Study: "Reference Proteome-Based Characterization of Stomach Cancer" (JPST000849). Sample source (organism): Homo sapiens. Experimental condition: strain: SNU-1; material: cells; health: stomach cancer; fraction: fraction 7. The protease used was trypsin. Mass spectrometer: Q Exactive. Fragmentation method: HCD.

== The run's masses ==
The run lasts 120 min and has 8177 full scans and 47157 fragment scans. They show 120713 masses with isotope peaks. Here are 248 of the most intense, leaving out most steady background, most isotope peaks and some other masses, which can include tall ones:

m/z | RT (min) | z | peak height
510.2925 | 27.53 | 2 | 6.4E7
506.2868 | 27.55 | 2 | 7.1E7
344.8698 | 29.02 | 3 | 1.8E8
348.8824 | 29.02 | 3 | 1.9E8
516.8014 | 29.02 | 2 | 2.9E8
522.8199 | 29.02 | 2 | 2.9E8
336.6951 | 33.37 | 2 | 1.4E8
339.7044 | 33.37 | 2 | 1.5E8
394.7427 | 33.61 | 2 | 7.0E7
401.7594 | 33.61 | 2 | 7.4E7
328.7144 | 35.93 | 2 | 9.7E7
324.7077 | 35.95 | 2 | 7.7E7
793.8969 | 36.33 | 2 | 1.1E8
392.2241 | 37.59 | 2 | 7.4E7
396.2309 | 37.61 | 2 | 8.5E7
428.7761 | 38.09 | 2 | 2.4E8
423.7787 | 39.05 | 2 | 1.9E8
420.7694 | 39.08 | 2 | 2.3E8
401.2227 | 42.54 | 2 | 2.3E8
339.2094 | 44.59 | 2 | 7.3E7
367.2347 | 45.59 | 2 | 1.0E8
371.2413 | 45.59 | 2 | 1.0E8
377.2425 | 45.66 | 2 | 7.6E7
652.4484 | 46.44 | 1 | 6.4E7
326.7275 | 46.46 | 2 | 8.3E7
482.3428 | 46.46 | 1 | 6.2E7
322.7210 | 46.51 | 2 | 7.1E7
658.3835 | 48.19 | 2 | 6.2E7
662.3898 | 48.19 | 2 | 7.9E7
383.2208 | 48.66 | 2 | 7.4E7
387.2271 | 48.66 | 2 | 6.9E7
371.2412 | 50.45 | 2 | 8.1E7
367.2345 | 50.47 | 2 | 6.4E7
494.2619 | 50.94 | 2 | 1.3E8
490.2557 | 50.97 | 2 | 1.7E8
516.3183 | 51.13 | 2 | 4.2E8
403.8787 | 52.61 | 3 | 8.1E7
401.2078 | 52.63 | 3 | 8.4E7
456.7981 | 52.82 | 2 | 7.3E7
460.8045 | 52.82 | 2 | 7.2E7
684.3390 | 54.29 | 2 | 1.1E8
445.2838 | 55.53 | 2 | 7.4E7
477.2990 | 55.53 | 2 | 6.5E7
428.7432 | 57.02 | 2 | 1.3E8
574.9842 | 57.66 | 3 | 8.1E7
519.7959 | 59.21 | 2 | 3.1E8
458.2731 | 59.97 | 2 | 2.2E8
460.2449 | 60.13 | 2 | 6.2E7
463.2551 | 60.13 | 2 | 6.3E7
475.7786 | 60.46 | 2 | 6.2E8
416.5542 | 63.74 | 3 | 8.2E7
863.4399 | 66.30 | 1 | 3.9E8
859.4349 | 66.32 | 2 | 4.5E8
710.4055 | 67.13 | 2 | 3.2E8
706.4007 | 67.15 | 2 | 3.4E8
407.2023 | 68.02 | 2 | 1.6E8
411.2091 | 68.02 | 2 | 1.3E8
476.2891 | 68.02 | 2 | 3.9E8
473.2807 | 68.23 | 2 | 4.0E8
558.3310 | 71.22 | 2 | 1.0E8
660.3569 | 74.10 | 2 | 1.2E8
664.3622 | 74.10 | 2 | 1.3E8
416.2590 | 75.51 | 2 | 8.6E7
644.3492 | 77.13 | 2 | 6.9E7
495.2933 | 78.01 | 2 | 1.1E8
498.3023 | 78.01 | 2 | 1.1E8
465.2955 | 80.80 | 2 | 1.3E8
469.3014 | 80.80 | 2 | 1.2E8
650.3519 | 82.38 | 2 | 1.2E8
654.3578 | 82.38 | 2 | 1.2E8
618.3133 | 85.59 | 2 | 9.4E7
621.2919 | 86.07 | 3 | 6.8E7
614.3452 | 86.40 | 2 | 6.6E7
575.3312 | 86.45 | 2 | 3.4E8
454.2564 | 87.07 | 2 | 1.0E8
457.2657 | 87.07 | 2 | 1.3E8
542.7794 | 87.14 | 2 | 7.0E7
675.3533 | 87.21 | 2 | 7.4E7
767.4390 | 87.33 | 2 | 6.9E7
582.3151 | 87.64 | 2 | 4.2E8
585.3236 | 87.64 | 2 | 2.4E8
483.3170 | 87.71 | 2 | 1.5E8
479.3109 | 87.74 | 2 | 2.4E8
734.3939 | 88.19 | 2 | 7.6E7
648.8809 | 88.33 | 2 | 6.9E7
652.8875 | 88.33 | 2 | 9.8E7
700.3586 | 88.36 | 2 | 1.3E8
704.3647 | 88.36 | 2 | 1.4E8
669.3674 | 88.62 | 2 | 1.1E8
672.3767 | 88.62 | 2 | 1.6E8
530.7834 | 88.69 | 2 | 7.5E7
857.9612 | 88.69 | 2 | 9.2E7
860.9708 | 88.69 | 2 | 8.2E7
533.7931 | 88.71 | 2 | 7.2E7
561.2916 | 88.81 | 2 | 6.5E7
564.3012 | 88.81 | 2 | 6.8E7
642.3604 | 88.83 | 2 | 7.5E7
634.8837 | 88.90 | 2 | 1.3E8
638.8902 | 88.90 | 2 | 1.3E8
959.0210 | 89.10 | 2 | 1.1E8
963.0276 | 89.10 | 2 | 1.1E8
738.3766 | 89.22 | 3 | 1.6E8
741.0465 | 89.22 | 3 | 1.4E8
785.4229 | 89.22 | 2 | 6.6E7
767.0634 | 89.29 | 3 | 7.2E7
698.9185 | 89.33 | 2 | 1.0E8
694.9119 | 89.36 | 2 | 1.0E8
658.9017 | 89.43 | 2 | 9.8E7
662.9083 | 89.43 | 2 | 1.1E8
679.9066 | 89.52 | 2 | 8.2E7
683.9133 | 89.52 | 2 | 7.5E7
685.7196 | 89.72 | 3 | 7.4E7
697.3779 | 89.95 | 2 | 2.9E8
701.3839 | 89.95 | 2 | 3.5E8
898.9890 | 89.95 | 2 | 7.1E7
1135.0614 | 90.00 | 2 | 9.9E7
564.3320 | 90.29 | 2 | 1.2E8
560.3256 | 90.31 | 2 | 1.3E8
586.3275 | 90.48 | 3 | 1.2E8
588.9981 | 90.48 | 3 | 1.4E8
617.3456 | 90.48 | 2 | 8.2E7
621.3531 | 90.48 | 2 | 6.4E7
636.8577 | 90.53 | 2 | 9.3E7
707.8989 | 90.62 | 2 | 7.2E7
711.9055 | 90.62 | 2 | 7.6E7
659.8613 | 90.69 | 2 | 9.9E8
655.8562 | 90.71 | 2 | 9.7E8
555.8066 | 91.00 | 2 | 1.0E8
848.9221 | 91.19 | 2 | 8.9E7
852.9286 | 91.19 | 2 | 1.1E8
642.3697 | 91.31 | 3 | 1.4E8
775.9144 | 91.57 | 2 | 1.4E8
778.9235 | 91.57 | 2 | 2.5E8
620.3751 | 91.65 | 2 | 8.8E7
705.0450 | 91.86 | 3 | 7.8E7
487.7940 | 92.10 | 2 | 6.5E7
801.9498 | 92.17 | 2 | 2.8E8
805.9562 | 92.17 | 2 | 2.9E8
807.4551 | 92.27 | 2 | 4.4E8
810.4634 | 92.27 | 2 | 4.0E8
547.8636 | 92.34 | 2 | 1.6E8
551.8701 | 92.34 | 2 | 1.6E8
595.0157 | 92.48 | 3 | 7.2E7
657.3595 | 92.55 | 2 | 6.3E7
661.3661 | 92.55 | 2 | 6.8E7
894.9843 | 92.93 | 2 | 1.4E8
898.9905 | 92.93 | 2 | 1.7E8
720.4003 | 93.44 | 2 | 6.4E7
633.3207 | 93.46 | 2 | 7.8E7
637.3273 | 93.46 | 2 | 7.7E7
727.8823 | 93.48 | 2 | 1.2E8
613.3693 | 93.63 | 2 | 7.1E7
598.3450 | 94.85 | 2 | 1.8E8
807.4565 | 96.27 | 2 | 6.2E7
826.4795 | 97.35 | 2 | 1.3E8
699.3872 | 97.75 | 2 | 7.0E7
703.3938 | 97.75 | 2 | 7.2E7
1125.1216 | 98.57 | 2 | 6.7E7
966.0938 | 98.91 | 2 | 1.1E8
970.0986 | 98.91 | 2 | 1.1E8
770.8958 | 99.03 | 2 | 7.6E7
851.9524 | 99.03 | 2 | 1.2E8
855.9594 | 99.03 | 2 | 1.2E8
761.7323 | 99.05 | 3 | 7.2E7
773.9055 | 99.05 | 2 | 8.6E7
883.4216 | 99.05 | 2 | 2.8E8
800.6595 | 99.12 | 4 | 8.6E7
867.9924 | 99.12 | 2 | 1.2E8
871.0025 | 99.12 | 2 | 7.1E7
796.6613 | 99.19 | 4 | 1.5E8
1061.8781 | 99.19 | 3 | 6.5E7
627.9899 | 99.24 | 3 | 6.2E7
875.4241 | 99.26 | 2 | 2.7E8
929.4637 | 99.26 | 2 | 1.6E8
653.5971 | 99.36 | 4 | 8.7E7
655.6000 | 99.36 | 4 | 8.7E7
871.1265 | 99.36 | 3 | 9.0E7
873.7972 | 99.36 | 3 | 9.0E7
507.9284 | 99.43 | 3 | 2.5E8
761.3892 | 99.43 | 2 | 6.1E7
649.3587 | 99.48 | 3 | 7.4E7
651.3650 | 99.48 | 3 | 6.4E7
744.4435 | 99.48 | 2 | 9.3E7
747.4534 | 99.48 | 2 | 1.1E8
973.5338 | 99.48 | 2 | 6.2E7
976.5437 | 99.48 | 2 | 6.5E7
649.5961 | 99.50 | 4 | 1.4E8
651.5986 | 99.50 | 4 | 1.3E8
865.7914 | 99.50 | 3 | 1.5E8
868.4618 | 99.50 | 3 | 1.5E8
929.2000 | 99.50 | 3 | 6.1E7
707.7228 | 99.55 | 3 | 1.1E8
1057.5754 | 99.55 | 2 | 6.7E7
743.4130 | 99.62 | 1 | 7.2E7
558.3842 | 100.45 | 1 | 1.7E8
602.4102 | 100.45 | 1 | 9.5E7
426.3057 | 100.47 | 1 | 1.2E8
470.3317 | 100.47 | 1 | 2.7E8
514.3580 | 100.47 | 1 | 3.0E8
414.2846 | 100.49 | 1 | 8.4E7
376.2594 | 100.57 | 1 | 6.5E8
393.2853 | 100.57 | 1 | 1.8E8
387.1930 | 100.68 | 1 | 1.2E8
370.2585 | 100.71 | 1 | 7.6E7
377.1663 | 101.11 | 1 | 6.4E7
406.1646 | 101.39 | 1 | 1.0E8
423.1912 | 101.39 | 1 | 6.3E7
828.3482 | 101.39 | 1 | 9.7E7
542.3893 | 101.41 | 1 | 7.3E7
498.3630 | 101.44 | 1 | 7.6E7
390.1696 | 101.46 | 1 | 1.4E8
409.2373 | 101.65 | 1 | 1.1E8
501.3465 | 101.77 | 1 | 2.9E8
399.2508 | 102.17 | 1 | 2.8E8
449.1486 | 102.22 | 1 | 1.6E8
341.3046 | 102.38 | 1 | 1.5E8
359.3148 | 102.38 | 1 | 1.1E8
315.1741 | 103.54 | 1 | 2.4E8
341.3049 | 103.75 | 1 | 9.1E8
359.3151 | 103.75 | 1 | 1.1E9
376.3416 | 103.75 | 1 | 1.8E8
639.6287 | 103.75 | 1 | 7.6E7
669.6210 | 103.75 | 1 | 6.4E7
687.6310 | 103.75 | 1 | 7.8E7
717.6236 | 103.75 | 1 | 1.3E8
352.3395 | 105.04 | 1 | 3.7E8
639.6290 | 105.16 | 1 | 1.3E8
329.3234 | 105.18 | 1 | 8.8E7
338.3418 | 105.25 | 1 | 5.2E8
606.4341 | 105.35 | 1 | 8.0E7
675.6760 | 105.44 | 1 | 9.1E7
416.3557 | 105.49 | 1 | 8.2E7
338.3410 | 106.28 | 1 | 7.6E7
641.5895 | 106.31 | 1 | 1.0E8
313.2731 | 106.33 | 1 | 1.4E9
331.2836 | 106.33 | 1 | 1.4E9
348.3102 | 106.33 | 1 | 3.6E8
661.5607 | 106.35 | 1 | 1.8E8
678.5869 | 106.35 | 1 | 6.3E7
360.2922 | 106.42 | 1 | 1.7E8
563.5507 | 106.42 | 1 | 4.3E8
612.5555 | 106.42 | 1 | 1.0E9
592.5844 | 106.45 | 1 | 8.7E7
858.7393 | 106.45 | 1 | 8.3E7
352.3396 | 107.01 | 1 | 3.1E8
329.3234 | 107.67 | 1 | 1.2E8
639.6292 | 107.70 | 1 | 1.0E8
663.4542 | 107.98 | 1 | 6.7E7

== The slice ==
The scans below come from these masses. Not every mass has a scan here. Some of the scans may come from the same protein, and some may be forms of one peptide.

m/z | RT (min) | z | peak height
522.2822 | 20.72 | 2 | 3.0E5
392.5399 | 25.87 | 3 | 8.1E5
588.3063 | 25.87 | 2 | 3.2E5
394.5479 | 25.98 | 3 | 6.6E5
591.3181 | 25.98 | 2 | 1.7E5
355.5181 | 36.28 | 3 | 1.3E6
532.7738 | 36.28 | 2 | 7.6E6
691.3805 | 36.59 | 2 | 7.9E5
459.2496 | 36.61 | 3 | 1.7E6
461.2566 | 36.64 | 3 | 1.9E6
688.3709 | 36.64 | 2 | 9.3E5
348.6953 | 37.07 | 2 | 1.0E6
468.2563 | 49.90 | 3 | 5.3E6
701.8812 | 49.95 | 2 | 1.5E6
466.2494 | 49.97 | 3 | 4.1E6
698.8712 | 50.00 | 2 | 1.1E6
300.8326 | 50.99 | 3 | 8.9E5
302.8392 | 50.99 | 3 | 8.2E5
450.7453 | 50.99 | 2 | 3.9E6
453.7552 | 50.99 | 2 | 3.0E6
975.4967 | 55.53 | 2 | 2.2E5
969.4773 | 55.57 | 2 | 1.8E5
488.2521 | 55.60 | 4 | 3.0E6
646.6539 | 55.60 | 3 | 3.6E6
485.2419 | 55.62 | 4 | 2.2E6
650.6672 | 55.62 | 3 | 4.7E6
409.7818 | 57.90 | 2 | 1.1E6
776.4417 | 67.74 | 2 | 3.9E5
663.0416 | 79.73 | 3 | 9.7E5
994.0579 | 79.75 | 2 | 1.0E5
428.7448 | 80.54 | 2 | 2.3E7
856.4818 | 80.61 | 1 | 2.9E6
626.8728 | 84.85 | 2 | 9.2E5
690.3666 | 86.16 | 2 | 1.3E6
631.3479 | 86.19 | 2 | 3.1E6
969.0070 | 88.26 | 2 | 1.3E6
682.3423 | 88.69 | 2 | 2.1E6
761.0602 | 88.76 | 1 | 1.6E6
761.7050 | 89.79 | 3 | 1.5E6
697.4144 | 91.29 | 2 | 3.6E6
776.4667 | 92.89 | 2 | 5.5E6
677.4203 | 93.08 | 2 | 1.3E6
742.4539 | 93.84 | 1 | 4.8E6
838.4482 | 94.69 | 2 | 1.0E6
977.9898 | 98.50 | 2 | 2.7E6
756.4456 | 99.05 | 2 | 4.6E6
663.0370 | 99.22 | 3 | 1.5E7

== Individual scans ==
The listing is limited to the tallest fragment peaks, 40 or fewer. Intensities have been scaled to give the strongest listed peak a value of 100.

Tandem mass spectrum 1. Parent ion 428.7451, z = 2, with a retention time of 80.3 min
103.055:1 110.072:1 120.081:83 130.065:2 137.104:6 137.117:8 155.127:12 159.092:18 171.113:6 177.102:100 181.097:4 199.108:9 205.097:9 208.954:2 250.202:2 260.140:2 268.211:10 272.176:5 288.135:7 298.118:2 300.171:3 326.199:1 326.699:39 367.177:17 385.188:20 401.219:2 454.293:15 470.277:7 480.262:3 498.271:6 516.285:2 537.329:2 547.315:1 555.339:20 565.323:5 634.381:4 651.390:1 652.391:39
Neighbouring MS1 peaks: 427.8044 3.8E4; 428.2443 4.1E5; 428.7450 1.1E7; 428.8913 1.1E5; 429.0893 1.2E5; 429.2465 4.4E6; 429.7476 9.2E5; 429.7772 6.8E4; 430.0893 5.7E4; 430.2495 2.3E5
Top hit: GFPTWLK(+8) (confidence 99%)
Interpreted peaks: 155.127 [y1], 268.211 [y2], 454.293 [y3], 555.339 [y4], 652.391 [y5], 326.699 [y5 2+], 205.097 [b2], 137.117 [y1-H2O], 250.202 [y2-H2O], 537.329 [y4-H2O], 634.381 [y5-H2O], 385.188 [b4-H2O], 177.102 [a2], 171.113 [PT-CO internal], 181.097 [PT-H2O internal], 199.108 [PT internal], 260.140 [TW-CO internal], 272.176 [WL-CO internal], 288.135 [TW internal], 300.171 [WL internal], 401.219 [TWL internal], 498.271 [PTWL internal], 120.081 [immonium F], 159.092 [immonium W]

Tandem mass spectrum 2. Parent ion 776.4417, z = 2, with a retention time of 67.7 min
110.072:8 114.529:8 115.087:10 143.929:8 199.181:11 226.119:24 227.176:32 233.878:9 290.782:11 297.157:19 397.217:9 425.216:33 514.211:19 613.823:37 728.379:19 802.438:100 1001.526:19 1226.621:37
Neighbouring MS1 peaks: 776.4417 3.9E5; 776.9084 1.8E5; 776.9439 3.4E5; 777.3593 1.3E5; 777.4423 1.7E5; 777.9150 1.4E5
Top hit: LLVPQAQPPMPAQR(+6) (confidence 85%)
Interpreted peaks: 802.438 [y7], 1001.526 [y9], 1226.621 [y11], 613.823 [y11 2+], 227.176 [b2], 199.181 [a2], 226.119 [PQ internal], 297.157 [PQA internal], 425.216 [PQAQ internal]

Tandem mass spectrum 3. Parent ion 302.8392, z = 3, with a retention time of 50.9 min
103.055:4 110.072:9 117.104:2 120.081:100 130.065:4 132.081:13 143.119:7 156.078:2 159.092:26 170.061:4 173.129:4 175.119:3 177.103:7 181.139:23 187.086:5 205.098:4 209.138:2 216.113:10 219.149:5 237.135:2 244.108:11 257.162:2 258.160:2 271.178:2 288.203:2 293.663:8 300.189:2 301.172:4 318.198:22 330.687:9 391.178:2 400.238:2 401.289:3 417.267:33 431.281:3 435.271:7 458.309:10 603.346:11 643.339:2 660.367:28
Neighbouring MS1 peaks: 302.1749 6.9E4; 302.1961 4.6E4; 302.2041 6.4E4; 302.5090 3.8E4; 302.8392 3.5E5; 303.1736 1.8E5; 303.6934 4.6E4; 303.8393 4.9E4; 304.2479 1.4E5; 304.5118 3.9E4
Top hit: VFGWVHR(+6) (confidence 99%)
Interpreted peaks: 181.139 [y1], 318.198 [y2], 417.267 [y3], 209.138 [y3 2+], 603.346 [y4], 660.367 [y5], 330.687 [y5 2+], 300.189 [y2-H2O], 301.172 [y2-NH3], 400.238 [y3-NH3], 293.663 [y4-NH3 2+], 643.339 [y5-NH3], 219.149 [a2], 177.103 [FG-CO internal], 205.098 [FG internal], 216.113 [GW-CO internal], 237.135 [VH internal], 244.108 [GW internal], 391.178 [FGW internal], 110.072 [immonium H], 120.081 [immonium F], 159.092 [immonium W]

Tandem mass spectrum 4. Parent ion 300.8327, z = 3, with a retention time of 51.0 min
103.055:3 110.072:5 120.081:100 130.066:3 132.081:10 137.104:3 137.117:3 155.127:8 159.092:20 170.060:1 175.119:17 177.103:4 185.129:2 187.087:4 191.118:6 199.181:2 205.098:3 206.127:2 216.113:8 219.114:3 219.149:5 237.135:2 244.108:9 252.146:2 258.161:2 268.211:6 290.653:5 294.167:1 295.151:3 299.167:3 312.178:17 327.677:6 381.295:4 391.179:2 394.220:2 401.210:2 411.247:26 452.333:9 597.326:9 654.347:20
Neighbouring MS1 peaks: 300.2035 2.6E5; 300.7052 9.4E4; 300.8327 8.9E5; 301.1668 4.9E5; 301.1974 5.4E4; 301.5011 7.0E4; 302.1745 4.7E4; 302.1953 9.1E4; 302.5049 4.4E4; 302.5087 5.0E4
Compared with scan 3, the neutral mass is about 6.02 Da lighter. Moved by the same mass, divided by the ion's charge: scan 3's y1 to 175.119, y2 to 312.178, y3 to 411.247, y3 2+ to 206.127, y4 to 597.326.
Top hit: VFGWVHR (confidence 99%)
Interpreted peaks: 175.119 [y1], 312.178 [y2], 411.247 [y3], 206.127 [y3 2+], 597.326 [y4], 299.167 [y4 2+], 654.347 [y5], 327.677 [y5 2+], 401.210 [y6 2+], 294.167 [y2-H2O], 295.151 [y2-NH3], 394.220 [y3-NH3], 290.653 [y4-NH3 2+], 219.149 [a2], 177.103 [FG-CO internal], 205.098 [FG internal], 216.113 [GW-CO internal], 237.135 [VH internal], 244.108 [GW internal], 391.179 [FGW internal], 110.072 [immonium H], 120.081 [immonium F], 159.092 [immonium W]

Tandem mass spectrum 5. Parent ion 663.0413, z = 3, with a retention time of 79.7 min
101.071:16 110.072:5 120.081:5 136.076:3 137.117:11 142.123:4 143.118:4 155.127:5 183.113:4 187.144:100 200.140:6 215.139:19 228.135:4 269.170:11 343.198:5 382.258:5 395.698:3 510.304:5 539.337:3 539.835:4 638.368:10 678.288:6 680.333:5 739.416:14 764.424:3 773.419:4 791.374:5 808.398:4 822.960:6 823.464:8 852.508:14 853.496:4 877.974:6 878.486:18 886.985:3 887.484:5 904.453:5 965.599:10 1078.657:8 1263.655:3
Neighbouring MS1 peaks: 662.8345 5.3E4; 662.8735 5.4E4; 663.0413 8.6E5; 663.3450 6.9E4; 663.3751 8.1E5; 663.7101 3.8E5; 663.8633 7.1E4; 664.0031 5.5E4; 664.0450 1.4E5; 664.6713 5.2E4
Top hit: TIQVENSHLILTGAGALNK(+8) (confidence 99%)
Interpreted peaks: 155.127 [y1], 269.170 [y2], 382.258 [y3], 510.304 [y5], 638.368 [y7], 739.416 [y8], 852.508 [y9], 965.599 [y10], 1078.657 [y11], 539.835 [y11 2+], 773.419 [y15 2+], 822.960 [y16 2+], 886.985 [y17 2+], 215.139 [b2], 343.198 [b3], 137.117 [y1-H2O], 764.424 [y15-H2O 2+], 877.974 [y17-H2O 2+], 878.486 [y17-NH3 2+], 187.144 [a2], 200.140 [QV-CO internal], 228.135 [QV internal], 101.071 [immonium Q], 110.072 [immonium H], 823.464 [y16 2+ iso1], 887.484 [y17 2+ iso1]

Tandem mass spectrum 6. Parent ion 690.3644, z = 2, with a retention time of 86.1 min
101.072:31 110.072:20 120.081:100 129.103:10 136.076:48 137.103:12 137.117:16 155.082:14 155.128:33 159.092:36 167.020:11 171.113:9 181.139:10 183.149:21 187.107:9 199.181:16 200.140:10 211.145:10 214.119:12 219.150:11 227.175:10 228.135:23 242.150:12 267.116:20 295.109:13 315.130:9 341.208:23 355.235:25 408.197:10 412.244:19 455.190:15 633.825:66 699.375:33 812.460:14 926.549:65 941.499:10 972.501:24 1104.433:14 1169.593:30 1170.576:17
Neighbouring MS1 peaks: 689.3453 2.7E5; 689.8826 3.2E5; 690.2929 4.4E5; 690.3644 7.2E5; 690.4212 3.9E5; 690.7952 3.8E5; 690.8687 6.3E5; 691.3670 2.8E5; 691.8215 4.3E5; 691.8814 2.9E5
Top hit: LPGGNEIGMVAWK(+8) (confidence 99%)
Interpreted peaks: 155.128 [y1], 341.208 [y2], 412.244 [y3], 699.375 [y6], 812.460 [y7], 941.499 [y8], 1169.593 [y11], 633.825 [y12 2+], 211.145 [b2], 137.117 [y1-H2O], 183.149 [a2], 455.190 [PGGNE internal], 159.092 [immonium W]

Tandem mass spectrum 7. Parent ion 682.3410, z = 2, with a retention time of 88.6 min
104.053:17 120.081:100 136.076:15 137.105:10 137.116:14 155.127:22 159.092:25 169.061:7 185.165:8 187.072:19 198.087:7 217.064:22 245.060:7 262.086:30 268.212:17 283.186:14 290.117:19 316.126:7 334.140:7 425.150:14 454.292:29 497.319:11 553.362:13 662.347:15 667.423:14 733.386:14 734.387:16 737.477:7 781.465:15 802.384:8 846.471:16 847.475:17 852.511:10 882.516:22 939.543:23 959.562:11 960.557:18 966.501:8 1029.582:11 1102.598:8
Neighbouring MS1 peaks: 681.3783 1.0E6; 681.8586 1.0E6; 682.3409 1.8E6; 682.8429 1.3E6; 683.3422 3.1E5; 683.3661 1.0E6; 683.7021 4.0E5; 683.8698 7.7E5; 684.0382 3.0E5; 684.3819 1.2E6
Top hit: M(ox)NYSDAIVWLK(+8) (confidence 90%)
Interpreted peaks: 155.127 [y1], 268.212 [y2], 454.292 [y3], 553.362 [y4], 737.477 [y6], 852.511 [y7], 939.543 [y8], 1102.598 [y9], 262.086 [b2], 425.150 [b3], 137.116 [y1-H2O], 198.087 [b2-CH4SO], 245.060 [b2-NH3], 104.053 [immonium M], 136.076 [immonium Y], 159.092 [immonium W]

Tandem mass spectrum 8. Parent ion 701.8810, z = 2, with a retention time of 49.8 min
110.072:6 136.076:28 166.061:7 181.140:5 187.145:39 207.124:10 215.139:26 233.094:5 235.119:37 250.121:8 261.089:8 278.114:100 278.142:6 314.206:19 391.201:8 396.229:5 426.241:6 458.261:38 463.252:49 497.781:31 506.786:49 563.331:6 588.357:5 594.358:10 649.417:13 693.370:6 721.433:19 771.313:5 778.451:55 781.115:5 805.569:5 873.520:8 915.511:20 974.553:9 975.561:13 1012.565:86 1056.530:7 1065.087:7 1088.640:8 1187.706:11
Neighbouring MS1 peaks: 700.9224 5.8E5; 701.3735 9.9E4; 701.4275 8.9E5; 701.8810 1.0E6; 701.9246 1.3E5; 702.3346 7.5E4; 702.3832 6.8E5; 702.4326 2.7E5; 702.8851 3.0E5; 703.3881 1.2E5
Top hit: YNIPHGPVVGSTR(+6) (confidence 99%)
Interpreted peaks: 181.140 [y1], 426.241 [y4], 721.433 [y7], 778.451 [y8], 915.511 [y9], 458.261 [y9 2+], 1012.565 [y10], 506.786 [y10 2+], 563.331 [y11 2+], 278.114 [b2], 391.201 [b3], 497.781 [y10-H2O 2+], 261.089 [b2-NH3], 250.121 [a2], 693.370 [precursor-NH3 2+], 207.124 [PH-CO internal], 235.119 [PH internal], 110.072 [immonium H], 136.076 [immonium Y]

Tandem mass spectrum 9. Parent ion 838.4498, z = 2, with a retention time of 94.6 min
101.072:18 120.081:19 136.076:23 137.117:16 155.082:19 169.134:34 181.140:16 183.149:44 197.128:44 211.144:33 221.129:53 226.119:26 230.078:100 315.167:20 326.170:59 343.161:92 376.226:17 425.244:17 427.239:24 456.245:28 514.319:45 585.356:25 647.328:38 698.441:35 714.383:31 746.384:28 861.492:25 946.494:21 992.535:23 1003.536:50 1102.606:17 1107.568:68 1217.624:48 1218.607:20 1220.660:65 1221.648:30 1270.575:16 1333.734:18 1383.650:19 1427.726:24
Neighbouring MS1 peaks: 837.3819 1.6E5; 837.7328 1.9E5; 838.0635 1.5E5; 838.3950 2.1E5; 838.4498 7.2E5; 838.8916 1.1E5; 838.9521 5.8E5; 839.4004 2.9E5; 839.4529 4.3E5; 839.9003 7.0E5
Top hit: DNLLLDMYLAPHVR(+6) (confidence 99%)
Interpreted peaks: 181.140 [y1], 514.319 [y4], 585.356 [y5], 698.441 [y6], 861.492 [y7], 992.535 [y8], 1107.568 [y9], 1220.660 [y10], 1333.734 [y11], 230.078 [b2], 343.161 [b3], 456.245 [b4], 315.167 [a3], 136.076 [immonium Y]

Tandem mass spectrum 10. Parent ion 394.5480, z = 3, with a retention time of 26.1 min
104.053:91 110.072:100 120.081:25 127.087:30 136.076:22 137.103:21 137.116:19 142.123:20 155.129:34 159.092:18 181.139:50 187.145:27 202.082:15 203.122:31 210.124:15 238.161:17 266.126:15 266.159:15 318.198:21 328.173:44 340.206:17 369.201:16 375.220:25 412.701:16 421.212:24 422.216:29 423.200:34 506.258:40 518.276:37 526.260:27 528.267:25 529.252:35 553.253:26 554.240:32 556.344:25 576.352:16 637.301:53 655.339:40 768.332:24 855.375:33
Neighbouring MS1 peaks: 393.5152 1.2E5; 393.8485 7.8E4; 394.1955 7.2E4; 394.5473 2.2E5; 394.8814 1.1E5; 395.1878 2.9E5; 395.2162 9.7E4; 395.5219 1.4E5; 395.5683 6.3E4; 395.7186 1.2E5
Top hit: IQVWHAEHR(+6) (confidence 99%)
Interpreted peaks: 181.139 [y1], 318.198 [y2], 518.276 [y4], 655.339 [y5], 328.173 [y5 2+], 421.212 [y6 2+], 412.701 [y6-NH3 2+], 526.260 [y8-NH3 2+], 110.072 [immonium H], 159.092 [immonium W]

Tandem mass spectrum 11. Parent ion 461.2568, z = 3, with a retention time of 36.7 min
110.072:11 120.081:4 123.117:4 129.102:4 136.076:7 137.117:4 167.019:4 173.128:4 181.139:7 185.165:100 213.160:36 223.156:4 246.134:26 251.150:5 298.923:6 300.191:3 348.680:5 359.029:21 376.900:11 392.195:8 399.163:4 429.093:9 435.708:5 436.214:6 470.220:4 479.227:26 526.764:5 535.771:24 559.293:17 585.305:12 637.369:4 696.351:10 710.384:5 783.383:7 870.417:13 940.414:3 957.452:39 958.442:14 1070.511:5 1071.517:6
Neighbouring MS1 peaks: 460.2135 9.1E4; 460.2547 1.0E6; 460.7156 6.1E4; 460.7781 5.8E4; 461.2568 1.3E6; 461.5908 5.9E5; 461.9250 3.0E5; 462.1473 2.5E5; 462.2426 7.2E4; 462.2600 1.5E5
Top hit: VIVLSSSHSYQR(+6) (confidence 99%)
Interpreted peaks: 181.139 [y1], 559.293 [y4], 696.351 [y5], 348.680 [y5 2+], 783.383 [y6], 392.195 [y6 2+], 870.417 [y7], 435.708 [y7 2+], 957.452 [y8], 479.227 [y8 2+], 535.771 [y9 2+], 585.305 [y10 2+], 213.160 [b2], 940.414 [y8-NH3], 470.220 [y8-H2O 2+], 526.764 [y9-H2O 2+], 185.165 [a2], 300.191 [VLS internal], 399.163 [SSSH internal], 110.072 [immonium H], 136.076 [immonium Y], 436.214 [y7 2+ iso1]

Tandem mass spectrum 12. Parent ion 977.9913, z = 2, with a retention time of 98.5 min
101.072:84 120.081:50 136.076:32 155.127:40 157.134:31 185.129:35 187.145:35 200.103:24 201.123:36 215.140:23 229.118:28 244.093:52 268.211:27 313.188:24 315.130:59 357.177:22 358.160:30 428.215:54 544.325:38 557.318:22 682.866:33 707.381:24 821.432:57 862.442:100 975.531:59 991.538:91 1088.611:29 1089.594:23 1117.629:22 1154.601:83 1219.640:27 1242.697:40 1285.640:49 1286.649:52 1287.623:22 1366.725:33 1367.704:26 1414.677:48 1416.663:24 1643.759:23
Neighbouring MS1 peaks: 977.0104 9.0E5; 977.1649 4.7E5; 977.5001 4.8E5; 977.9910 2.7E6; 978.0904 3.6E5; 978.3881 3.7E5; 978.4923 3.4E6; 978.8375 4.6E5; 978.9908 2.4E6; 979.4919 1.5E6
Top hit: IAQDLEMYGINYFEIK(+8) (confidence 99%)
Interpreted peaks: 155.127 [y1], 268.211 [y2], 544.325 [y4], 707.381 [y5], 821.432 [y6], 991.538 [y8], 1154.601 [y9], 1285.640 [y10], 1414.677 [y11], 185.129 [b2], 313.188 [b3], 428.215 [b4], 157.134 [a2], 200.103 [AQ internal], 201.123 [DL-CO internal], 229.118 [DL internal], 244.093 [QD internal], 315.130 [AQD internal], 357.177 [QDL internal], 358.160 [DLE internal], 101.072 [immonium Q], 120.081 [immonium F], 136.076 [immonium Y], 1286.649 [y10 iso1]

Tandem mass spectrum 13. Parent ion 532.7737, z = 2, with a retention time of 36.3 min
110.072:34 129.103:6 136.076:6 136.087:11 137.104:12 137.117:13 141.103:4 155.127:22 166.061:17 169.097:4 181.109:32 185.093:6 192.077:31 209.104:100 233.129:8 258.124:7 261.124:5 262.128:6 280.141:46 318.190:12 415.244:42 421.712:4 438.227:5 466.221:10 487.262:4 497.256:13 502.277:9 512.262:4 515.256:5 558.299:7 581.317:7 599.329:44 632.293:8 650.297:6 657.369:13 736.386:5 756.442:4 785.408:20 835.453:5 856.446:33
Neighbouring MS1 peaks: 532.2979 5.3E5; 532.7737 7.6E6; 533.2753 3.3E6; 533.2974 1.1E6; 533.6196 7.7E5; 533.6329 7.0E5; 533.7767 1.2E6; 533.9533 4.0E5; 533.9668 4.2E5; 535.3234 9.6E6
Top hit: AHAWPSPYK(+8) (confidence 99%)
Interpreted peaks: 155.127 [y1], 318.190 [y2], 415.244 [y3], 502.277 [y4], 599.329 [y5], 785.408 [y6], 856.446 [y7], 497.256 [y8 2+], 209.104 [b2], 280.141 [b3], 466.221 [b4], 137.117 [y1-H2O], 581.317 [y5-H2O], 262.128 [b3-H2O], 632.293 [b6-H2O], 181.109 [a2], 438.227 [a4], 185.093 [PS internal], 233.129 [PY-CO internal], 258.124 [AW internal], 261.124 [PY internal], 110.072 [immonium H], 136.076 [immonium Y]

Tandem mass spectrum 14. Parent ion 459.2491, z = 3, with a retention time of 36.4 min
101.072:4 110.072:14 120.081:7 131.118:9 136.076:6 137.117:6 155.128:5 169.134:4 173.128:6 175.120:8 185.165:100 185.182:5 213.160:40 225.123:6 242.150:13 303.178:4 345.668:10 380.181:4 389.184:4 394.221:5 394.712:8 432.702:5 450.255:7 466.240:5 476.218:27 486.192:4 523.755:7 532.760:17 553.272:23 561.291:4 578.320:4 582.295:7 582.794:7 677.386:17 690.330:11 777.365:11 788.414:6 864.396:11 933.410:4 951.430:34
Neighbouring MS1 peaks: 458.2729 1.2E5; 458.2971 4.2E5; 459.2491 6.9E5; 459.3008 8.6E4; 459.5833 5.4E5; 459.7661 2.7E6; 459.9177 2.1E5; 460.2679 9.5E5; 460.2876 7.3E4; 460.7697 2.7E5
Relative to scan 11, the neutral mass is about 6.02 Da lighter. Recurring here: that scan's b2. Shifted by that mass, divided by the ion's charge: scan 11's y1 to 175.120, y4 to 553.272, y5 to 690.330, y5 2+ to 345.668, y6 to 777.365.
Top hit: VIVLSSSHSYQR (confidence 99%)
Interpreted peaks: 175.120 [y1], 303.178 [y2], 466.240 [y3], 553.272 [y4], 690.330 [y5], 345.668 [y5 2+], 777.365 [y6], 389.184 [y6 2+], 864.396 [y7], 432.702 [y7 2+], 951.430 [y8], 476.218 [y8 2+], 532.760 [y9 2+], 582.295 [y10 2+], 213.160 [b2], 380.181 [y6-H2O 2+], 933.410 [y8-H2O], 523.755 [y9-H2O 2+], 185.165 [a2], 101.072 [immonium Q], 110.072 [immonium H], 136.076 [immonium Y], 582.794 [y10 2+ iso1]

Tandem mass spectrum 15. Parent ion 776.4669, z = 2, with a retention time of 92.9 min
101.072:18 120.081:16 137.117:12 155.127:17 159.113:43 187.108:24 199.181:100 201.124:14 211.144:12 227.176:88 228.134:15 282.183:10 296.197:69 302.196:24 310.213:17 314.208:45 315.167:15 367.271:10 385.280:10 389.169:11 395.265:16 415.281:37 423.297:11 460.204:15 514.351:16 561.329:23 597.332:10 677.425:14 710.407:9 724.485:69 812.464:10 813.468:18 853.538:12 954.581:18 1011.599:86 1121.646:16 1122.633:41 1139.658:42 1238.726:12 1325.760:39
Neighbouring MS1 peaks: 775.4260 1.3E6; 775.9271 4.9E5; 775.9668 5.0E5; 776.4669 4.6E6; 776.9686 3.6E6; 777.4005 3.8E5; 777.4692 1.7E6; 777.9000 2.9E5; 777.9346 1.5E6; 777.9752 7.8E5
Top hit: ILSVQGTEPLVLFK(+8) (confidence 99%)
Interpreted peaks: 155.127 [y1], 302.196 [y2], 415.281 [y3], 514.351 [y4], 724.485 [y6], 853.538 [y7], 954.581 [y8], 1011.599 [y9], 1139.658 [y10], 1238.726 [y11], 1325.760 [y12], 227.176 [b2], 314.208 [b3], 137.117 [y1-H2O], 1121.646 [y10-H2O], 1122.633 [y10-NH3], 561.329 [y10-H2O 2+], 296.197 [b3-H2O], 395.265 [b4-H2O], 199.181 [a2], 159.113 [SV-CO internal], 187.108 [SV internal], 201.124 [LS internal], 211.144 [PL internal], 228.134 [VQ internal], 310.213 [PLV internal], 315.167 [SVQ internal], 423.297 [PLVL internal], 101.072 [immonium Q], 120.081 [immonium F]

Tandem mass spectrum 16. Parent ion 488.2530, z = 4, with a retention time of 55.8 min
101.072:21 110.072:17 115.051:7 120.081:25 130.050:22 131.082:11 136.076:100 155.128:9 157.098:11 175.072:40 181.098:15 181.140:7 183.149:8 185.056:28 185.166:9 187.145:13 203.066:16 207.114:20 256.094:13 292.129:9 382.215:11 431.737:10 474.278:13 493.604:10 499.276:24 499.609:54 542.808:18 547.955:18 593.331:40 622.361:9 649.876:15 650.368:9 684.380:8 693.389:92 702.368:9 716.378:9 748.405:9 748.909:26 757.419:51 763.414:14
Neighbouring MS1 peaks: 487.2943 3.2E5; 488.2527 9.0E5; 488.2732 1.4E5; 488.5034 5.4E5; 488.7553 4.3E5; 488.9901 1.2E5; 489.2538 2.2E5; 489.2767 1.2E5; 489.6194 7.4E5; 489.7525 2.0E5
Top hit: DSAYQSITHYR(+6)PVSASR(+6) (confidence 99%)
Interpreted peaks: 181.140 [y1], 622.361 [y6], 474.278 [y8 2+], 542.808 [y9 2+], 593.331 [y10 2+], 649.876 [y11 2+], 693.389 [y12 2+], 757.419 [y13 2+], 203.066 [b2], 684.380 [y12-H2O 2+], 748.909 [y13-NH3 2+], 185.056 [b2-H2O], 256.094 [b3-H2O], 175.072 [a2], 292.129 [YQ internal], 101.072 [immonium Q], 110.072 [immonium H], 136.076 [immonium Y]

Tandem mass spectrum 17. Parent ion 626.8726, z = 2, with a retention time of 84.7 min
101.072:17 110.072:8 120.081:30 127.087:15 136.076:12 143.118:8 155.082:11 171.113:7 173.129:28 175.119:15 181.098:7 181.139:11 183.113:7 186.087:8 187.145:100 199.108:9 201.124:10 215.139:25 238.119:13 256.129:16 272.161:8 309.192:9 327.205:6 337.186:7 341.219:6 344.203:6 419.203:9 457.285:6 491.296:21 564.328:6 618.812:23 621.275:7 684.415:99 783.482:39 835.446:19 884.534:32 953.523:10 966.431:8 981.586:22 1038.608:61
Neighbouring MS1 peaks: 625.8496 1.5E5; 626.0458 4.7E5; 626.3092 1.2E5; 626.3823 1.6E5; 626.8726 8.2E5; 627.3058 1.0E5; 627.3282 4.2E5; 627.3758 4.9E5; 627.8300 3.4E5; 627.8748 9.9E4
Top hit: TLGPTVGGLLYR(+6) (confidence 99%)
Interpreted peaks: 181.139 [y1], 344.203 [y2], 457.285 [y3], 684.415 [y6], 783.482 [y7], 884.534 [y8], 981.586 [y9], 491.296 [y9 2+], 1038.608 [y10], 215.139 [b2], 272.161 [b3], 187.145 [a2], 127.087 [GP-CO internal], 143.118 [LG-CO internal], 155.082 [GP internal], 171.113 [LG internal], 173.129 [TV-CO internal], 181.098 [PT-H2O internal], 183.113 [TV-H2O internal], 199.108 [PT internal], 201.124 [TV internal], 238.119 [GPT-H2O internal], 256.129 [GPT internal], 327.205 [VGGL internal], 341.219 [GGLL internal], 136.076 [immonium Y]

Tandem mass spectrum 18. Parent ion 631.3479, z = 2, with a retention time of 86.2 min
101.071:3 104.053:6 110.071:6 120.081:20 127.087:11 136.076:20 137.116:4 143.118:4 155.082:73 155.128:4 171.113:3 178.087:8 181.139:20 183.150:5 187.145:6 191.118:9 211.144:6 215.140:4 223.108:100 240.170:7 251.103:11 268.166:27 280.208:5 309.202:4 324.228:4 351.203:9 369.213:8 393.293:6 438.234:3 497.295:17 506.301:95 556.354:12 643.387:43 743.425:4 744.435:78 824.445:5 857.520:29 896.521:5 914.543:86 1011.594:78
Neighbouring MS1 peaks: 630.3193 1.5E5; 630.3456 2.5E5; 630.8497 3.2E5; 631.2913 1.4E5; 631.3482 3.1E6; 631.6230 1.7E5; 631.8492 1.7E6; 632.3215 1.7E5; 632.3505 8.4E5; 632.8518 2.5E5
Top hit: SYPGLTSYLVR(+6) (confidence 99%)
Interpreted peaks: 181.139 [y1], 280.208 [y2], 393.293 [y3], 556.354 [y4], 643.387 [y5], 744.435 [y6], 857.520 [y7], 914.543 [y8], 1011.594 [y9], 506.301 [y9 2+], 251.103 [b2], 497.295 [y9-H2O 2+], 223.108 [a2], 127.087 [PG-CO internal], 143.118 [GL-CO internal], 155.082 [PG internal], 171.113 [GL internal], 187.145 [LT-CO internal], 215.140 [LT internal], 268.166 [PGL internal], 369.213 [PGLT internal], 136.076 [immonium Y]

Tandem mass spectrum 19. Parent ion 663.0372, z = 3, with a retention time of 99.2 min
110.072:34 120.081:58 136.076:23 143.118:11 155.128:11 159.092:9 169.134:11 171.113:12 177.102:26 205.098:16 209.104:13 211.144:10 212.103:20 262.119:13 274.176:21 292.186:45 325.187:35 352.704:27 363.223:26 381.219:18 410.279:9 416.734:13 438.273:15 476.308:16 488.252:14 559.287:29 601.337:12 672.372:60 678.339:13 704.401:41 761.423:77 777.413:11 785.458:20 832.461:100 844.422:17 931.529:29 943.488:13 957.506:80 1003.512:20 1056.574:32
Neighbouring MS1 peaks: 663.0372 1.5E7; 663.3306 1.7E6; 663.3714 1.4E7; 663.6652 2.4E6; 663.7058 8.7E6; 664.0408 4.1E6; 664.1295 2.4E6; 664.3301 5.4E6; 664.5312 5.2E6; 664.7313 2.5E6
Top hit: IPNIYAIGDVVAGPMLAHK(+8) (confidence 90%); or PINIYAIGDVVAGPMLAHK(+8) (confidence 5%)
Interpreted peaks, assuming the first: 155.128 [y1], 292.186 [y2], 363.223 [y3], 476.308 [y4], 704.401 [y6], 352.704 [y6 2+], 761.423 [y7], 381.219 [y7 2+], 832.461 [y8], 416.734 [y8 2+], 931.529 [y9], 211.144 [b2], 325.187 [b3], 438.273 [b4], 601.337 [b5], 672.372 [b6], 785.458 [b7], 957.506 [b9], 1056.574 [b10], 274.176 [y2-H2O], 410.279 [a4], 143.118 [IG-CO internal], 171.113 [IG internal], 209.104 [AH internal], 212.103 [PN internal], 488.252 [PNIY internal], 559.287 [PNIYA internal], 110.072 [immonium H], 136.076 [immonium Y]

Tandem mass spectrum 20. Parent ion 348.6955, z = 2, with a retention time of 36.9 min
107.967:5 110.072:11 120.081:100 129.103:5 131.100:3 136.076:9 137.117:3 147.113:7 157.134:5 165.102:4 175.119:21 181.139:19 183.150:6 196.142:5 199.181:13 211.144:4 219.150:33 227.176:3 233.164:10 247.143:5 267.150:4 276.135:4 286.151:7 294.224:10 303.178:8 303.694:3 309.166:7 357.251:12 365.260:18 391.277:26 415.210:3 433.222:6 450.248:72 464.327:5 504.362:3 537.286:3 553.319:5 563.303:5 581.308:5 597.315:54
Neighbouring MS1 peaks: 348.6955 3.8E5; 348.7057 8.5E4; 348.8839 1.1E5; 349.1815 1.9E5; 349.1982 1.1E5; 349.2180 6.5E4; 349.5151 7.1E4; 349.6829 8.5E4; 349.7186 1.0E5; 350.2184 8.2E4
Top hit: not identified

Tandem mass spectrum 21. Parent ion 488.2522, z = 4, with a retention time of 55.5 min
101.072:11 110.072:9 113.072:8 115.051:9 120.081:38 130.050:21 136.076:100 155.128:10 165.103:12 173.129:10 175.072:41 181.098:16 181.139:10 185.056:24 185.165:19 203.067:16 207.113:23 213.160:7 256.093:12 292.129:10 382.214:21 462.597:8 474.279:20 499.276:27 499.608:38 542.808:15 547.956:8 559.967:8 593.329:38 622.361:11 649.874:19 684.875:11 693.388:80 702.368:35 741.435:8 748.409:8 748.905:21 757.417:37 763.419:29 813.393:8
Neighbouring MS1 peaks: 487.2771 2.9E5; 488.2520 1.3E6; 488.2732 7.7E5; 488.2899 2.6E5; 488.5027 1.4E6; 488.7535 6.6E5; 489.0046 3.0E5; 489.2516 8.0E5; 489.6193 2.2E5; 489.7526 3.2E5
The same precursor as scan 16 and at about the same time. The peaks in common include that scan's y1, y6, y8 2+, y9 2+, y10 2+, y11 2+, y12 2+ and y13 2+.
Top hit: DSAYQSITHYR(+6)PVSASR(+6) (confidence 99%)
Interpreted peaks: 181.139 [y1], 622.361 [y6], 474.279 [y8 2+], 542.808 [y9 2+], 593.329 [y10 2+], 649.874 [y11 2+], 693.388 [y12 2+], 462.597 [y12 3+], 757.417 [y13 2+], 203.067 [b2], 684.875 [y12-NH3 2+], 748.409 [y13-H2O 2+], 748.905 [y13-NH3 2+], 185.056 [b2-H2O], 256.093 [b3-H2O], 175.072 [a2], 292.129 [YQ internal], 101.072 [immonium Q], 110.072 [immonium H], 136.076 [immonium Y]

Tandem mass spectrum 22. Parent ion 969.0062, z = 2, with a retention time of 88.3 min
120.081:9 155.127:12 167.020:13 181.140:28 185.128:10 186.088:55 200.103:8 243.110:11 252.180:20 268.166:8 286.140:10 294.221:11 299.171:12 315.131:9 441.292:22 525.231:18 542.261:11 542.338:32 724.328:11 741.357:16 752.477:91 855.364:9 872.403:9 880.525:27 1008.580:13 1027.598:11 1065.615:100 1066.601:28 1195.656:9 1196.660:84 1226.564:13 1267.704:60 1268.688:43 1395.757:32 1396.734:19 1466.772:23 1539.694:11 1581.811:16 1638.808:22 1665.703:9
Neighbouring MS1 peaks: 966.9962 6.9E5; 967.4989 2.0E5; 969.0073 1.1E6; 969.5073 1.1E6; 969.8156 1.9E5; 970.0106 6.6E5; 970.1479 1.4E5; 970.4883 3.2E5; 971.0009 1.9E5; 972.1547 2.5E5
Top hit: ANIGDAQAMGQQPITFLR(+6) (confidence 99%)
Interpreted peaks: 181.140 [y1], 294.221 [y2], 441.292 [y3], 542.338 [y4], 752.477 [y6], 880.525 [y7], 1008.580 [y8], 1065.615 [y9], 1196.660 [y10], 1267.704 [y11], 1395.757 [y12], 1466.772 [y13], 1581.811 [y14], 1638.808 [y15], 186.088 [b2], 299.171 [b3], 542.261 [b6], 741.357 [b8], 872.403 [b9], 525.231 [b6-NH3], 724.328 [b8-NH3], 855.364 [b9-NH3], 200.103 [AQ internal], 286.140 [IGD internal], 315.131 [DAQ internal], 120.081 [immonium F]

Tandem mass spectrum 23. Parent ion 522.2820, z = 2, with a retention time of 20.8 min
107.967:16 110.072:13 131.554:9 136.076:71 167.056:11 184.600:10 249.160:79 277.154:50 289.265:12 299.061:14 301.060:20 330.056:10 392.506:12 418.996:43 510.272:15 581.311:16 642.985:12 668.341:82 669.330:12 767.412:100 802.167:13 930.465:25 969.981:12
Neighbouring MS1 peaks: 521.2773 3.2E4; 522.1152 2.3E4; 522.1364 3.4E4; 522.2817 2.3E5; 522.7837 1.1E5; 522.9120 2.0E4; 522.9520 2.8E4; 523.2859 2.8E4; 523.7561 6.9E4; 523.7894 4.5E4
Top hit: IYVSANSGAR(+6) (confidence 99%)
Interpreted peaks: 510.272 [y5], 581.311 [y6], 668.341 [y7], 767.412 [y8], 930.465 [y9], 277.154 [b2], 249.160 [a2], 136.076 [immonium Y]

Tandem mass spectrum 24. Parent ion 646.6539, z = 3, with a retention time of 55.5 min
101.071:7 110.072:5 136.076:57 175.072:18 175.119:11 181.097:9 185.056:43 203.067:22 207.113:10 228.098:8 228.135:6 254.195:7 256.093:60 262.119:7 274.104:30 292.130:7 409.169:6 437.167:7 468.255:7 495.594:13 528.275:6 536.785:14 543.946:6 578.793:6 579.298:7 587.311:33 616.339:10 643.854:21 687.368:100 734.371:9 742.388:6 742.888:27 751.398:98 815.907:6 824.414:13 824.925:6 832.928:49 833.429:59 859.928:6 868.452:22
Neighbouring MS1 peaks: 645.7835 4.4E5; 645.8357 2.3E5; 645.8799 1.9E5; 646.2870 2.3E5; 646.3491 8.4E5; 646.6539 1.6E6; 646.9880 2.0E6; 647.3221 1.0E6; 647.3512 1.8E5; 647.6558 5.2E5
Relative to scan 21, this peptide measures about 12.04 Da lighter. Recurring here: scan 21's b2. Shifted by that mass, divided by the ion's charge: scan 21's y8 2+ to 468.255, y9 2+ to 536.785, y10 2+ to 587.311, y11 2+ to 643.854, y12 2+ to 687.368.
Top hit: DSAYQSITHYRPVSASR (confidence 99%)
Interpreted peaks: 175.119 [y1], 616.339 [y6], 468.255 [y8 2+], 536.785 [y9 2+], 587.311 [y10 2+], 643.854 [y11 2+], 687.368 [y12 2+], 751.398 [y13 2+], 832.928 [y14 2+], 868.452 [y15 2+], 579.298 [y15 3+], 203.067 [b2], 274.104 [b3], 437.167 [b4], 528.275 [y9-NH3 2+], 578.793 [y10-NH3 2+], 742.388 [y13-H2O 2+], 742.888 [y13-NH3 2+], 824.414 [y14-NH3 2+], 859.928 [y15-NH3 2+], 185.056 [b2-H2O], 256.093 [b3-H2O], 175.072 [a2], 409.169 [a4], 292.130 [YQ internal], 101.071 [immonium Q], 110.072 [immonium H], 136.076 [immonium Y], 833.429 [y14 2+ iso1]

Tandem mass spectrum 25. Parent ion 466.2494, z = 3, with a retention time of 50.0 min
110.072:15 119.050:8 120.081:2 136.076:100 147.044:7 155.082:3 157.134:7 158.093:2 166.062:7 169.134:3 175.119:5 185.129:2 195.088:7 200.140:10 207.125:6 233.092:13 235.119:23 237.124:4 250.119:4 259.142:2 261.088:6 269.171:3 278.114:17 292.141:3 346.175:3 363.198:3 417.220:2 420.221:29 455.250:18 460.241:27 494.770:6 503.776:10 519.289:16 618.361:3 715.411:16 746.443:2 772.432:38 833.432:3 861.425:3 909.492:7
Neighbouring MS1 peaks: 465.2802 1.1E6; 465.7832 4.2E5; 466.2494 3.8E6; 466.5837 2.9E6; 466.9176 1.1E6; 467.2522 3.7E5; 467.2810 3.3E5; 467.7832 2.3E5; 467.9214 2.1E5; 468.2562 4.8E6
Compared with scan 8, this peptide measures about 6.02 Da lighter. Recurring here: that scan's b2. Moved by the same mass: that scan's y1 to 175.119, y4 to 420.221, y7 to 715.411, y8 to 772.432, y9 to 909.492.
Top hit: YNIPHGPVVGSTR (confidence 99%)
Interpreted peaks: 175.119 [y1], 363.198 [y3], 420.221 [y4], 519.289 [y5], 618.361 [y6], 715.411 [y7], 772.432 [y8], 909.492 [y9], 455.250 [y9 2+], 503.776 [y10 2+], 278.114 [b2], 158.093 [y1-NH3], 259.142 [y2-NH3], 346.175 [y3-NH3], 494.770 [y10-H2O 2+], 261.088 [b2-NH3], 861.425 [b8-NH3], 250.119 [a2], 155.082 [GP internal], 195.088 [HG internal], 207.125 [PH-CO internal], 235.119 [PH internal], 292.141 [PHG internal], 110.072 [immonium H], 136.076 [immonium Y]

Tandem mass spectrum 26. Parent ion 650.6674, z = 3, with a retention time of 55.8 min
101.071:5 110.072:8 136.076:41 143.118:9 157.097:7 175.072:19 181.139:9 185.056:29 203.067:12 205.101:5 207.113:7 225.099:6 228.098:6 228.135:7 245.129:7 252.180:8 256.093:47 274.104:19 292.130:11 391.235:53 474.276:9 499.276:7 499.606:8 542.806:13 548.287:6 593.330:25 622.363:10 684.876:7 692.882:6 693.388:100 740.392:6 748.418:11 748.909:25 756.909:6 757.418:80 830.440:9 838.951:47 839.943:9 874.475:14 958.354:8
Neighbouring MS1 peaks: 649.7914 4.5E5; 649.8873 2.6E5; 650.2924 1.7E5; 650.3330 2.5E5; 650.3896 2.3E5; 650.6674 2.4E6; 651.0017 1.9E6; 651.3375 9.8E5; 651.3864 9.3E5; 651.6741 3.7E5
Same neutral mass as scan 21, in a different charge state and at about the same time. Recurring here: that scan's b2, y1, y6, y8 2+, y9 2+, y10 2+, y12 2+ and y13 2+.
Top hit: DSAYQSITHYR(+6)PVSASR(+6) (confidence 99%)
Interpreted peaks: 181.139 [y1], 622.363 [y6], 474.276 [y8 2+], 542.806 [y9 2+], 593.330 [y10 2+], 693.388 [y12 2+], 757.418 [y13 2+], 838.951 [y14 2+], 874.475 [y15 2+], 203.067 [b2], 274.104 [b3], 684.876 [y12-NH3 2+], 748.418 [y13-H2O 2+], 748.909 [y13-NH3 2+], 830.440 [y14-NH3 2+], 185.056 [b2-H2O], 256.093 [b3-H2O], 175.072 [a2], 292.130 [YQ internal], 101.071 [immonium Q], 110.072 [immonium H], 136.076 [immonium Y]

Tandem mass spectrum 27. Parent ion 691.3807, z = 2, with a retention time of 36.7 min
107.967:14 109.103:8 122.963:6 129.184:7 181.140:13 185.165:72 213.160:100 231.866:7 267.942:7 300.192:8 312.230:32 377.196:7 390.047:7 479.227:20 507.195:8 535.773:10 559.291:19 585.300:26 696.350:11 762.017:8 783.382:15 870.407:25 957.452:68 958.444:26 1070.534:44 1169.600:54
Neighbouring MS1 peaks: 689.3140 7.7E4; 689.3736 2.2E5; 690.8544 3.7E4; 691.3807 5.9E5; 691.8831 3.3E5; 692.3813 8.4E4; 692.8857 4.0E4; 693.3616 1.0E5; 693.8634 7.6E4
The same neutral mass as scan 11, at another charge and at about the same time. The peaks in common include that scan's y4, y5, y6, y7, y8, y8 2+, y9 2+ and y10 2+.
Top hit: VIVLSSSHSYQR(+6) (confidence 99%)
Interpreted peaks: 181.140 [y1], 559.291 [y4], 696.350 [y5], 783.382 [y6], 870.407 [y7], 957.452 [y8], 479.227 [y8 2+], 1070.534 [y9], 535.773 [y9 2+], 1169.600 [y10], 585.300 [y10 2+], 213.160 [b2], 312.230 [b3], 185.165 [a2], 300.192 [VLS internal]

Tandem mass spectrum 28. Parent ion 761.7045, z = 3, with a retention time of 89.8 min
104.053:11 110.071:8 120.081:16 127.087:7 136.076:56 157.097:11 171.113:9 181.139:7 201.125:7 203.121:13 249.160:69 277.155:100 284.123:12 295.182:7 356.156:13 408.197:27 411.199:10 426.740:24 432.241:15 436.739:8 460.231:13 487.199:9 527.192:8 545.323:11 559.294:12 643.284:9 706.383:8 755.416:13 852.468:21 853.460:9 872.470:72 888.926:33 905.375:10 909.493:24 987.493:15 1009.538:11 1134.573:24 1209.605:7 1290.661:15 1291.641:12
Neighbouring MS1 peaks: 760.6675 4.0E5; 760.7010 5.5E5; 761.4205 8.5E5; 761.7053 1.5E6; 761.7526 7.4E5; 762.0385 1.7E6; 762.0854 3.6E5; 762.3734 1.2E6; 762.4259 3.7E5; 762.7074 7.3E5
Top hit: YIMVPSGNMGVFDPTEIHNR(+6) (confidence 99%)
Interpreted peaks: 181.139 [y1], 295.182 [y2], 432.241 [y3], 545.323 [y4], 872.470 [y7], 436.739 [y7 2+], 987.493 [y8], 1134.573 [y9], 1290.661 [y11], 888.926 [y16 2+], 277.155 [b2], 408.197 [b3], 249.160 [a2], 157.097 [GV internal], 356.156 [PSGN internal], 487.199 [PSGNM internal], 104.053 [immonium M], 110.071 [immonium H], 120.081 [immonium F], 136.076 [immonium Y]

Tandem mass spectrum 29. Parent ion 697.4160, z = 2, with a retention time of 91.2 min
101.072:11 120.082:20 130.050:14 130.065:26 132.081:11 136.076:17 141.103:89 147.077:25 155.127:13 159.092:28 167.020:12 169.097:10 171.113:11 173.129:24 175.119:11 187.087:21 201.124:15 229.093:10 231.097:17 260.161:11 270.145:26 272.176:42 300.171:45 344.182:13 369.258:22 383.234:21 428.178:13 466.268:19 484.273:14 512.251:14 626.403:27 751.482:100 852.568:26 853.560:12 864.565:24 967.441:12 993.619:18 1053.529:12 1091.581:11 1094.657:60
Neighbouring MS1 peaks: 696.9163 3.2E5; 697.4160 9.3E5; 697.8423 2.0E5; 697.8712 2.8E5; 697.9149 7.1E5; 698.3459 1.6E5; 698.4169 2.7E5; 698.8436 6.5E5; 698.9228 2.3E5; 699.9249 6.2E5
Top hit: LWTEIPTAITIK(+8) (confidence 99%)
Interpreted peaks: 155.127 [y1], 369.258 [y3], 751.482 [y7], 864.565 [y8], 1094.657 [y10], 300.171 [b2], 512.251 [b4-H2O], 272.176 [a2], 270.145 [PTA internal], 344.182 [TEI internal], 159.092 [immonium W]

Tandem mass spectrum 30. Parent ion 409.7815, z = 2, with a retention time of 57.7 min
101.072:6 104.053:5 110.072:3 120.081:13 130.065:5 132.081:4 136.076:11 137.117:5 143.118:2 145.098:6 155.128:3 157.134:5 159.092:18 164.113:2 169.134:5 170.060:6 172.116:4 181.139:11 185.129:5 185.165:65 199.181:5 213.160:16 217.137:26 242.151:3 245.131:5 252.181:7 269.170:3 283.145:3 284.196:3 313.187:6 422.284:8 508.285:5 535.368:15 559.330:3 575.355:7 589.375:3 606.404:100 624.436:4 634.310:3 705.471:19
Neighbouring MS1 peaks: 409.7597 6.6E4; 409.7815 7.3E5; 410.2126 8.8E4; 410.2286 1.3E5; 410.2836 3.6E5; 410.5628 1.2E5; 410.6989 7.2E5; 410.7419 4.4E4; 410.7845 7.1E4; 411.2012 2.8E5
Top hit: LVALQLR(+6) (confidence 99%)
Interpreted peaks: 181.139 [y1], 422.284 [y3], 535.368 [y4], 606.404 [y5], 705.471 [y6], 213.160 [b2], 284.196 [b3], 164.113 [y1-NH3], 589.375 [y5-NH3], 185.165 [a2], 157.134 [AL-CO internal], 185.129 [AL internal], 242.151 [LQ internal], 313.187 [ALQ internal], 101.072 [immonium Q]

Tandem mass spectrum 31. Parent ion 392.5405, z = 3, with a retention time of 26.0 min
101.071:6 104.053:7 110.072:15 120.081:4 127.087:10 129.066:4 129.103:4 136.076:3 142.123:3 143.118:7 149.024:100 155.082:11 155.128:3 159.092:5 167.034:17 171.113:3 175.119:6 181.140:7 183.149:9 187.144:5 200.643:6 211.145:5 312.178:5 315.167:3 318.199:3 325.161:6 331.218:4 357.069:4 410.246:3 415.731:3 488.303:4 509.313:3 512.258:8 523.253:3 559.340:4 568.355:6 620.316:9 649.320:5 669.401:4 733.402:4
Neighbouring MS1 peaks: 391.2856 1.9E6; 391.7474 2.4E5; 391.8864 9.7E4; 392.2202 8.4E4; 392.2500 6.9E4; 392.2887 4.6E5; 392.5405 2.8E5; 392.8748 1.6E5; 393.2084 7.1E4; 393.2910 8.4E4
Compared with scan 10, the neutral mass is about 6.02 Da lighter. Shifted by that mass, divided by the ion's charge: that scan's y1 to 175.119, y2 to 312.178, y4 to 512.258, y5 to 649.320, y5 2+ to 325.161.
Top hit: IQVWHAEHR (confidence 95%)
Interpreted peaks: 175.119 [y1], 312.178 [y2], 512.258 [y4], 649.320 [y5], 325.161 [y5 2+], 523.253 [y8-NH3 2+], 101.071 [immonium Q], 110.072 [immonium H], 159.092 [immonium W]

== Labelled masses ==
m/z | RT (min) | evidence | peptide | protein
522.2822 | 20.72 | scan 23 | IYVSANSGAR(+6) | ACACA
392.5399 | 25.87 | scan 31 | IQVWHAEHR | EZR
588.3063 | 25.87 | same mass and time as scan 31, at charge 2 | IQVWHAEHR | EZR
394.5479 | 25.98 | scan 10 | IQVWHAEHR(+6) | EZR
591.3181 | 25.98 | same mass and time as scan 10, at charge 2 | IQVWHAEHR(+6) | EZR
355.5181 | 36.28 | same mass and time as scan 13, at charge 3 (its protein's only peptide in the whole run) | AHAWPSPYK(+8) | GPRC5A (rests on one peptide)
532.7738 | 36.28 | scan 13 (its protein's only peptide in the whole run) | AHAWPSPYK(+8) | GPRC5A (rests on one peptide)
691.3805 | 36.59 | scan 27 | VIVLSSSHSYQR(+6) | PSMG2
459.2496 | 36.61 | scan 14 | VIVLSSSHSYQR | PSMG2
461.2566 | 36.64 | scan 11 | VIVLSSSHSYQR(+6) | PSMG2
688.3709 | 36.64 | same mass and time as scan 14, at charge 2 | VIVLSSSHSYQR | PSMG2
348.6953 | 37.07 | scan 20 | no label | -
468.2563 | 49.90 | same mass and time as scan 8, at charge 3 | YNIPHGPVVGSTR(+6) | EMD
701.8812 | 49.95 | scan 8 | YNIPHGPVVGSTR(+6) | EMD
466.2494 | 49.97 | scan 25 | YNIPHGPVVGSTR | EMD
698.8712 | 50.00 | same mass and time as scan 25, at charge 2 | YNIPHGPVVGSTR | EMD
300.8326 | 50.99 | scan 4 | VFGWVHR | NARS1
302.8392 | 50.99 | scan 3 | VFGWVHR(+6) | NARS1
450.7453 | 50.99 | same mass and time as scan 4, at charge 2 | VFGWVHR | NARS1
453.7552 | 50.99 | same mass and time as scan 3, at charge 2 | VFGWVHR(+6) | NARS1
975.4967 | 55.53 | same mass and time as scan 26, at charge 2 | DSAYQSITHYR(+6)PVSASR(+6) | EMD
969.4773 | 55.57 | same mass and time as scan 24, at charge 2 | DSAYQSITHYRPVSASR | EMD
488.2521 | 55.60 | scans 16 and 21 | DSAYQSITHYR(+6)PVSASR(+6) | EMD
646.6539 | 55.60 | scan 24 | DSAYQSITHYRPVSASR | EMD
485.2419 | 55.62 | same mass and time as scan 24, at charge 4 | DSAYQSITHYRPVSASR | EMD
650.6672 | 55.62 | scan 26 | DSAYQSITHYR(+6)PVSASR(+6) | EMD
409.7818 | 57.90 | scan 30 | LVALQLR(+6) | PSMG2
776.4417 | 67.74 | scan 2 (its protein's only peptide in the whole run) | LLVPQAQPPMPAQR(+6) | SMARCD2 (rests on one peptide)
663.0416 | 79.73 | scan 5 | TIQVENSHLILTGAGALNK(+8) | ACACA
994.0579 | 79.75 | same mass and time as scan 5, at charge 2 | TIQVENSHLILTGAGALNK(+8) | ACACA
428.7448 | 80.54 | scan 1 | GFPTWLK(+8) | EZR
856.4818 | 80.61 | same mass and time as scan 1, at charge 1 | GFPTWLK(+8) | EZR
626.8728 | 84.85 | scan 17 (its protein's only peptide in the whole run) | TLGPTVGGLLYR(+6) | SLC67A1 (rests on one peptide)
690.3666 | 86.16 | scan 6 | LPGGNEIGMVAWK(+8) | ACACA
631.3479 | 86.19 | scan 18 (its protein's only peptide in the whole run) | SYPGLTSYLVR(+6) | LCN2 (rests on one peptide)
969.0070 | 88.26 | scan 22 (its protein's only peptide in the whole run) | ANIGDAQAMGQQPITFLR(+6) | GPT2 (rests on one peptide)
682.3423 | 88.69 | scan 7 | M(ox)NYSDAIVWLK(+8) | NARS1
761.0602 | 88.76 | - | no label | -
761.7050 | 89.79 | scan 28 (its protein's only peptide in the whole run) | YIMVPSGNMGVFDPTEIHNR(+6) | CNIH4 (rests on one peptide)
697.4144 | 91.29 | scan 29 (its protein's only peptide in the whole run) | LWTEIPTAITIK(+8) | ITPR3 (rests on one peptide)
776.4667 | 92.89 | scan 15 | ILSVQGTEPLVLFK(+8) | NOL11
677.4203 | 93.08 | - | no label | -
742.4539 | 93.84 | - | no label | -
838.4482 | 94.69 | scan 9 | DNLLLDMYLAPHVR(+6) | GPS1
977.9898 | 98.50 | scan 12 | IAQDLEMYGINYFEIK(+8) | EZR
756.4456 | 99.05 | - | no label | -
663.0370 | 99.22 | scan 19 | IPNIYAIGDVVAGPMLAHK(+8) | DLD

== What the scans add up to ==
- Scans 1, 10, 12 and 31: 3 peptides of Ezrin (EZR, P15311). These scans cover residues 54-60, 172-180 and 194-209 of its 586 residues.
- Scans 3, 4 and 7: 2 peptides of Asparagine--tRNA ligase, cytoplasmic (NARS1, O43776). These scans cover residues 130-136 and 391-401 of its 548 residues.
- Scans 5, 6 and 23: 3 peptides of Acetyl-CoA carboxylase 1 (ACACA, Q13085). These scans cover residues 1651-1663, 1714-1723 and 1838-1856 of its 2346 residues.
- Scans 8, 16, 21, 24, 25 and 26: 2 peptides of Emerin (EMD, P50402). These scans cover residues 19-31 and 158-174 of its 254 residues.
- Scans 11, 14, 27 and 30: 2 peptides of Proteasome assembly chaperone 2 (PSMG2, Q969U7). These scans cover residues 85-91 and 118-129 of its 264 residues.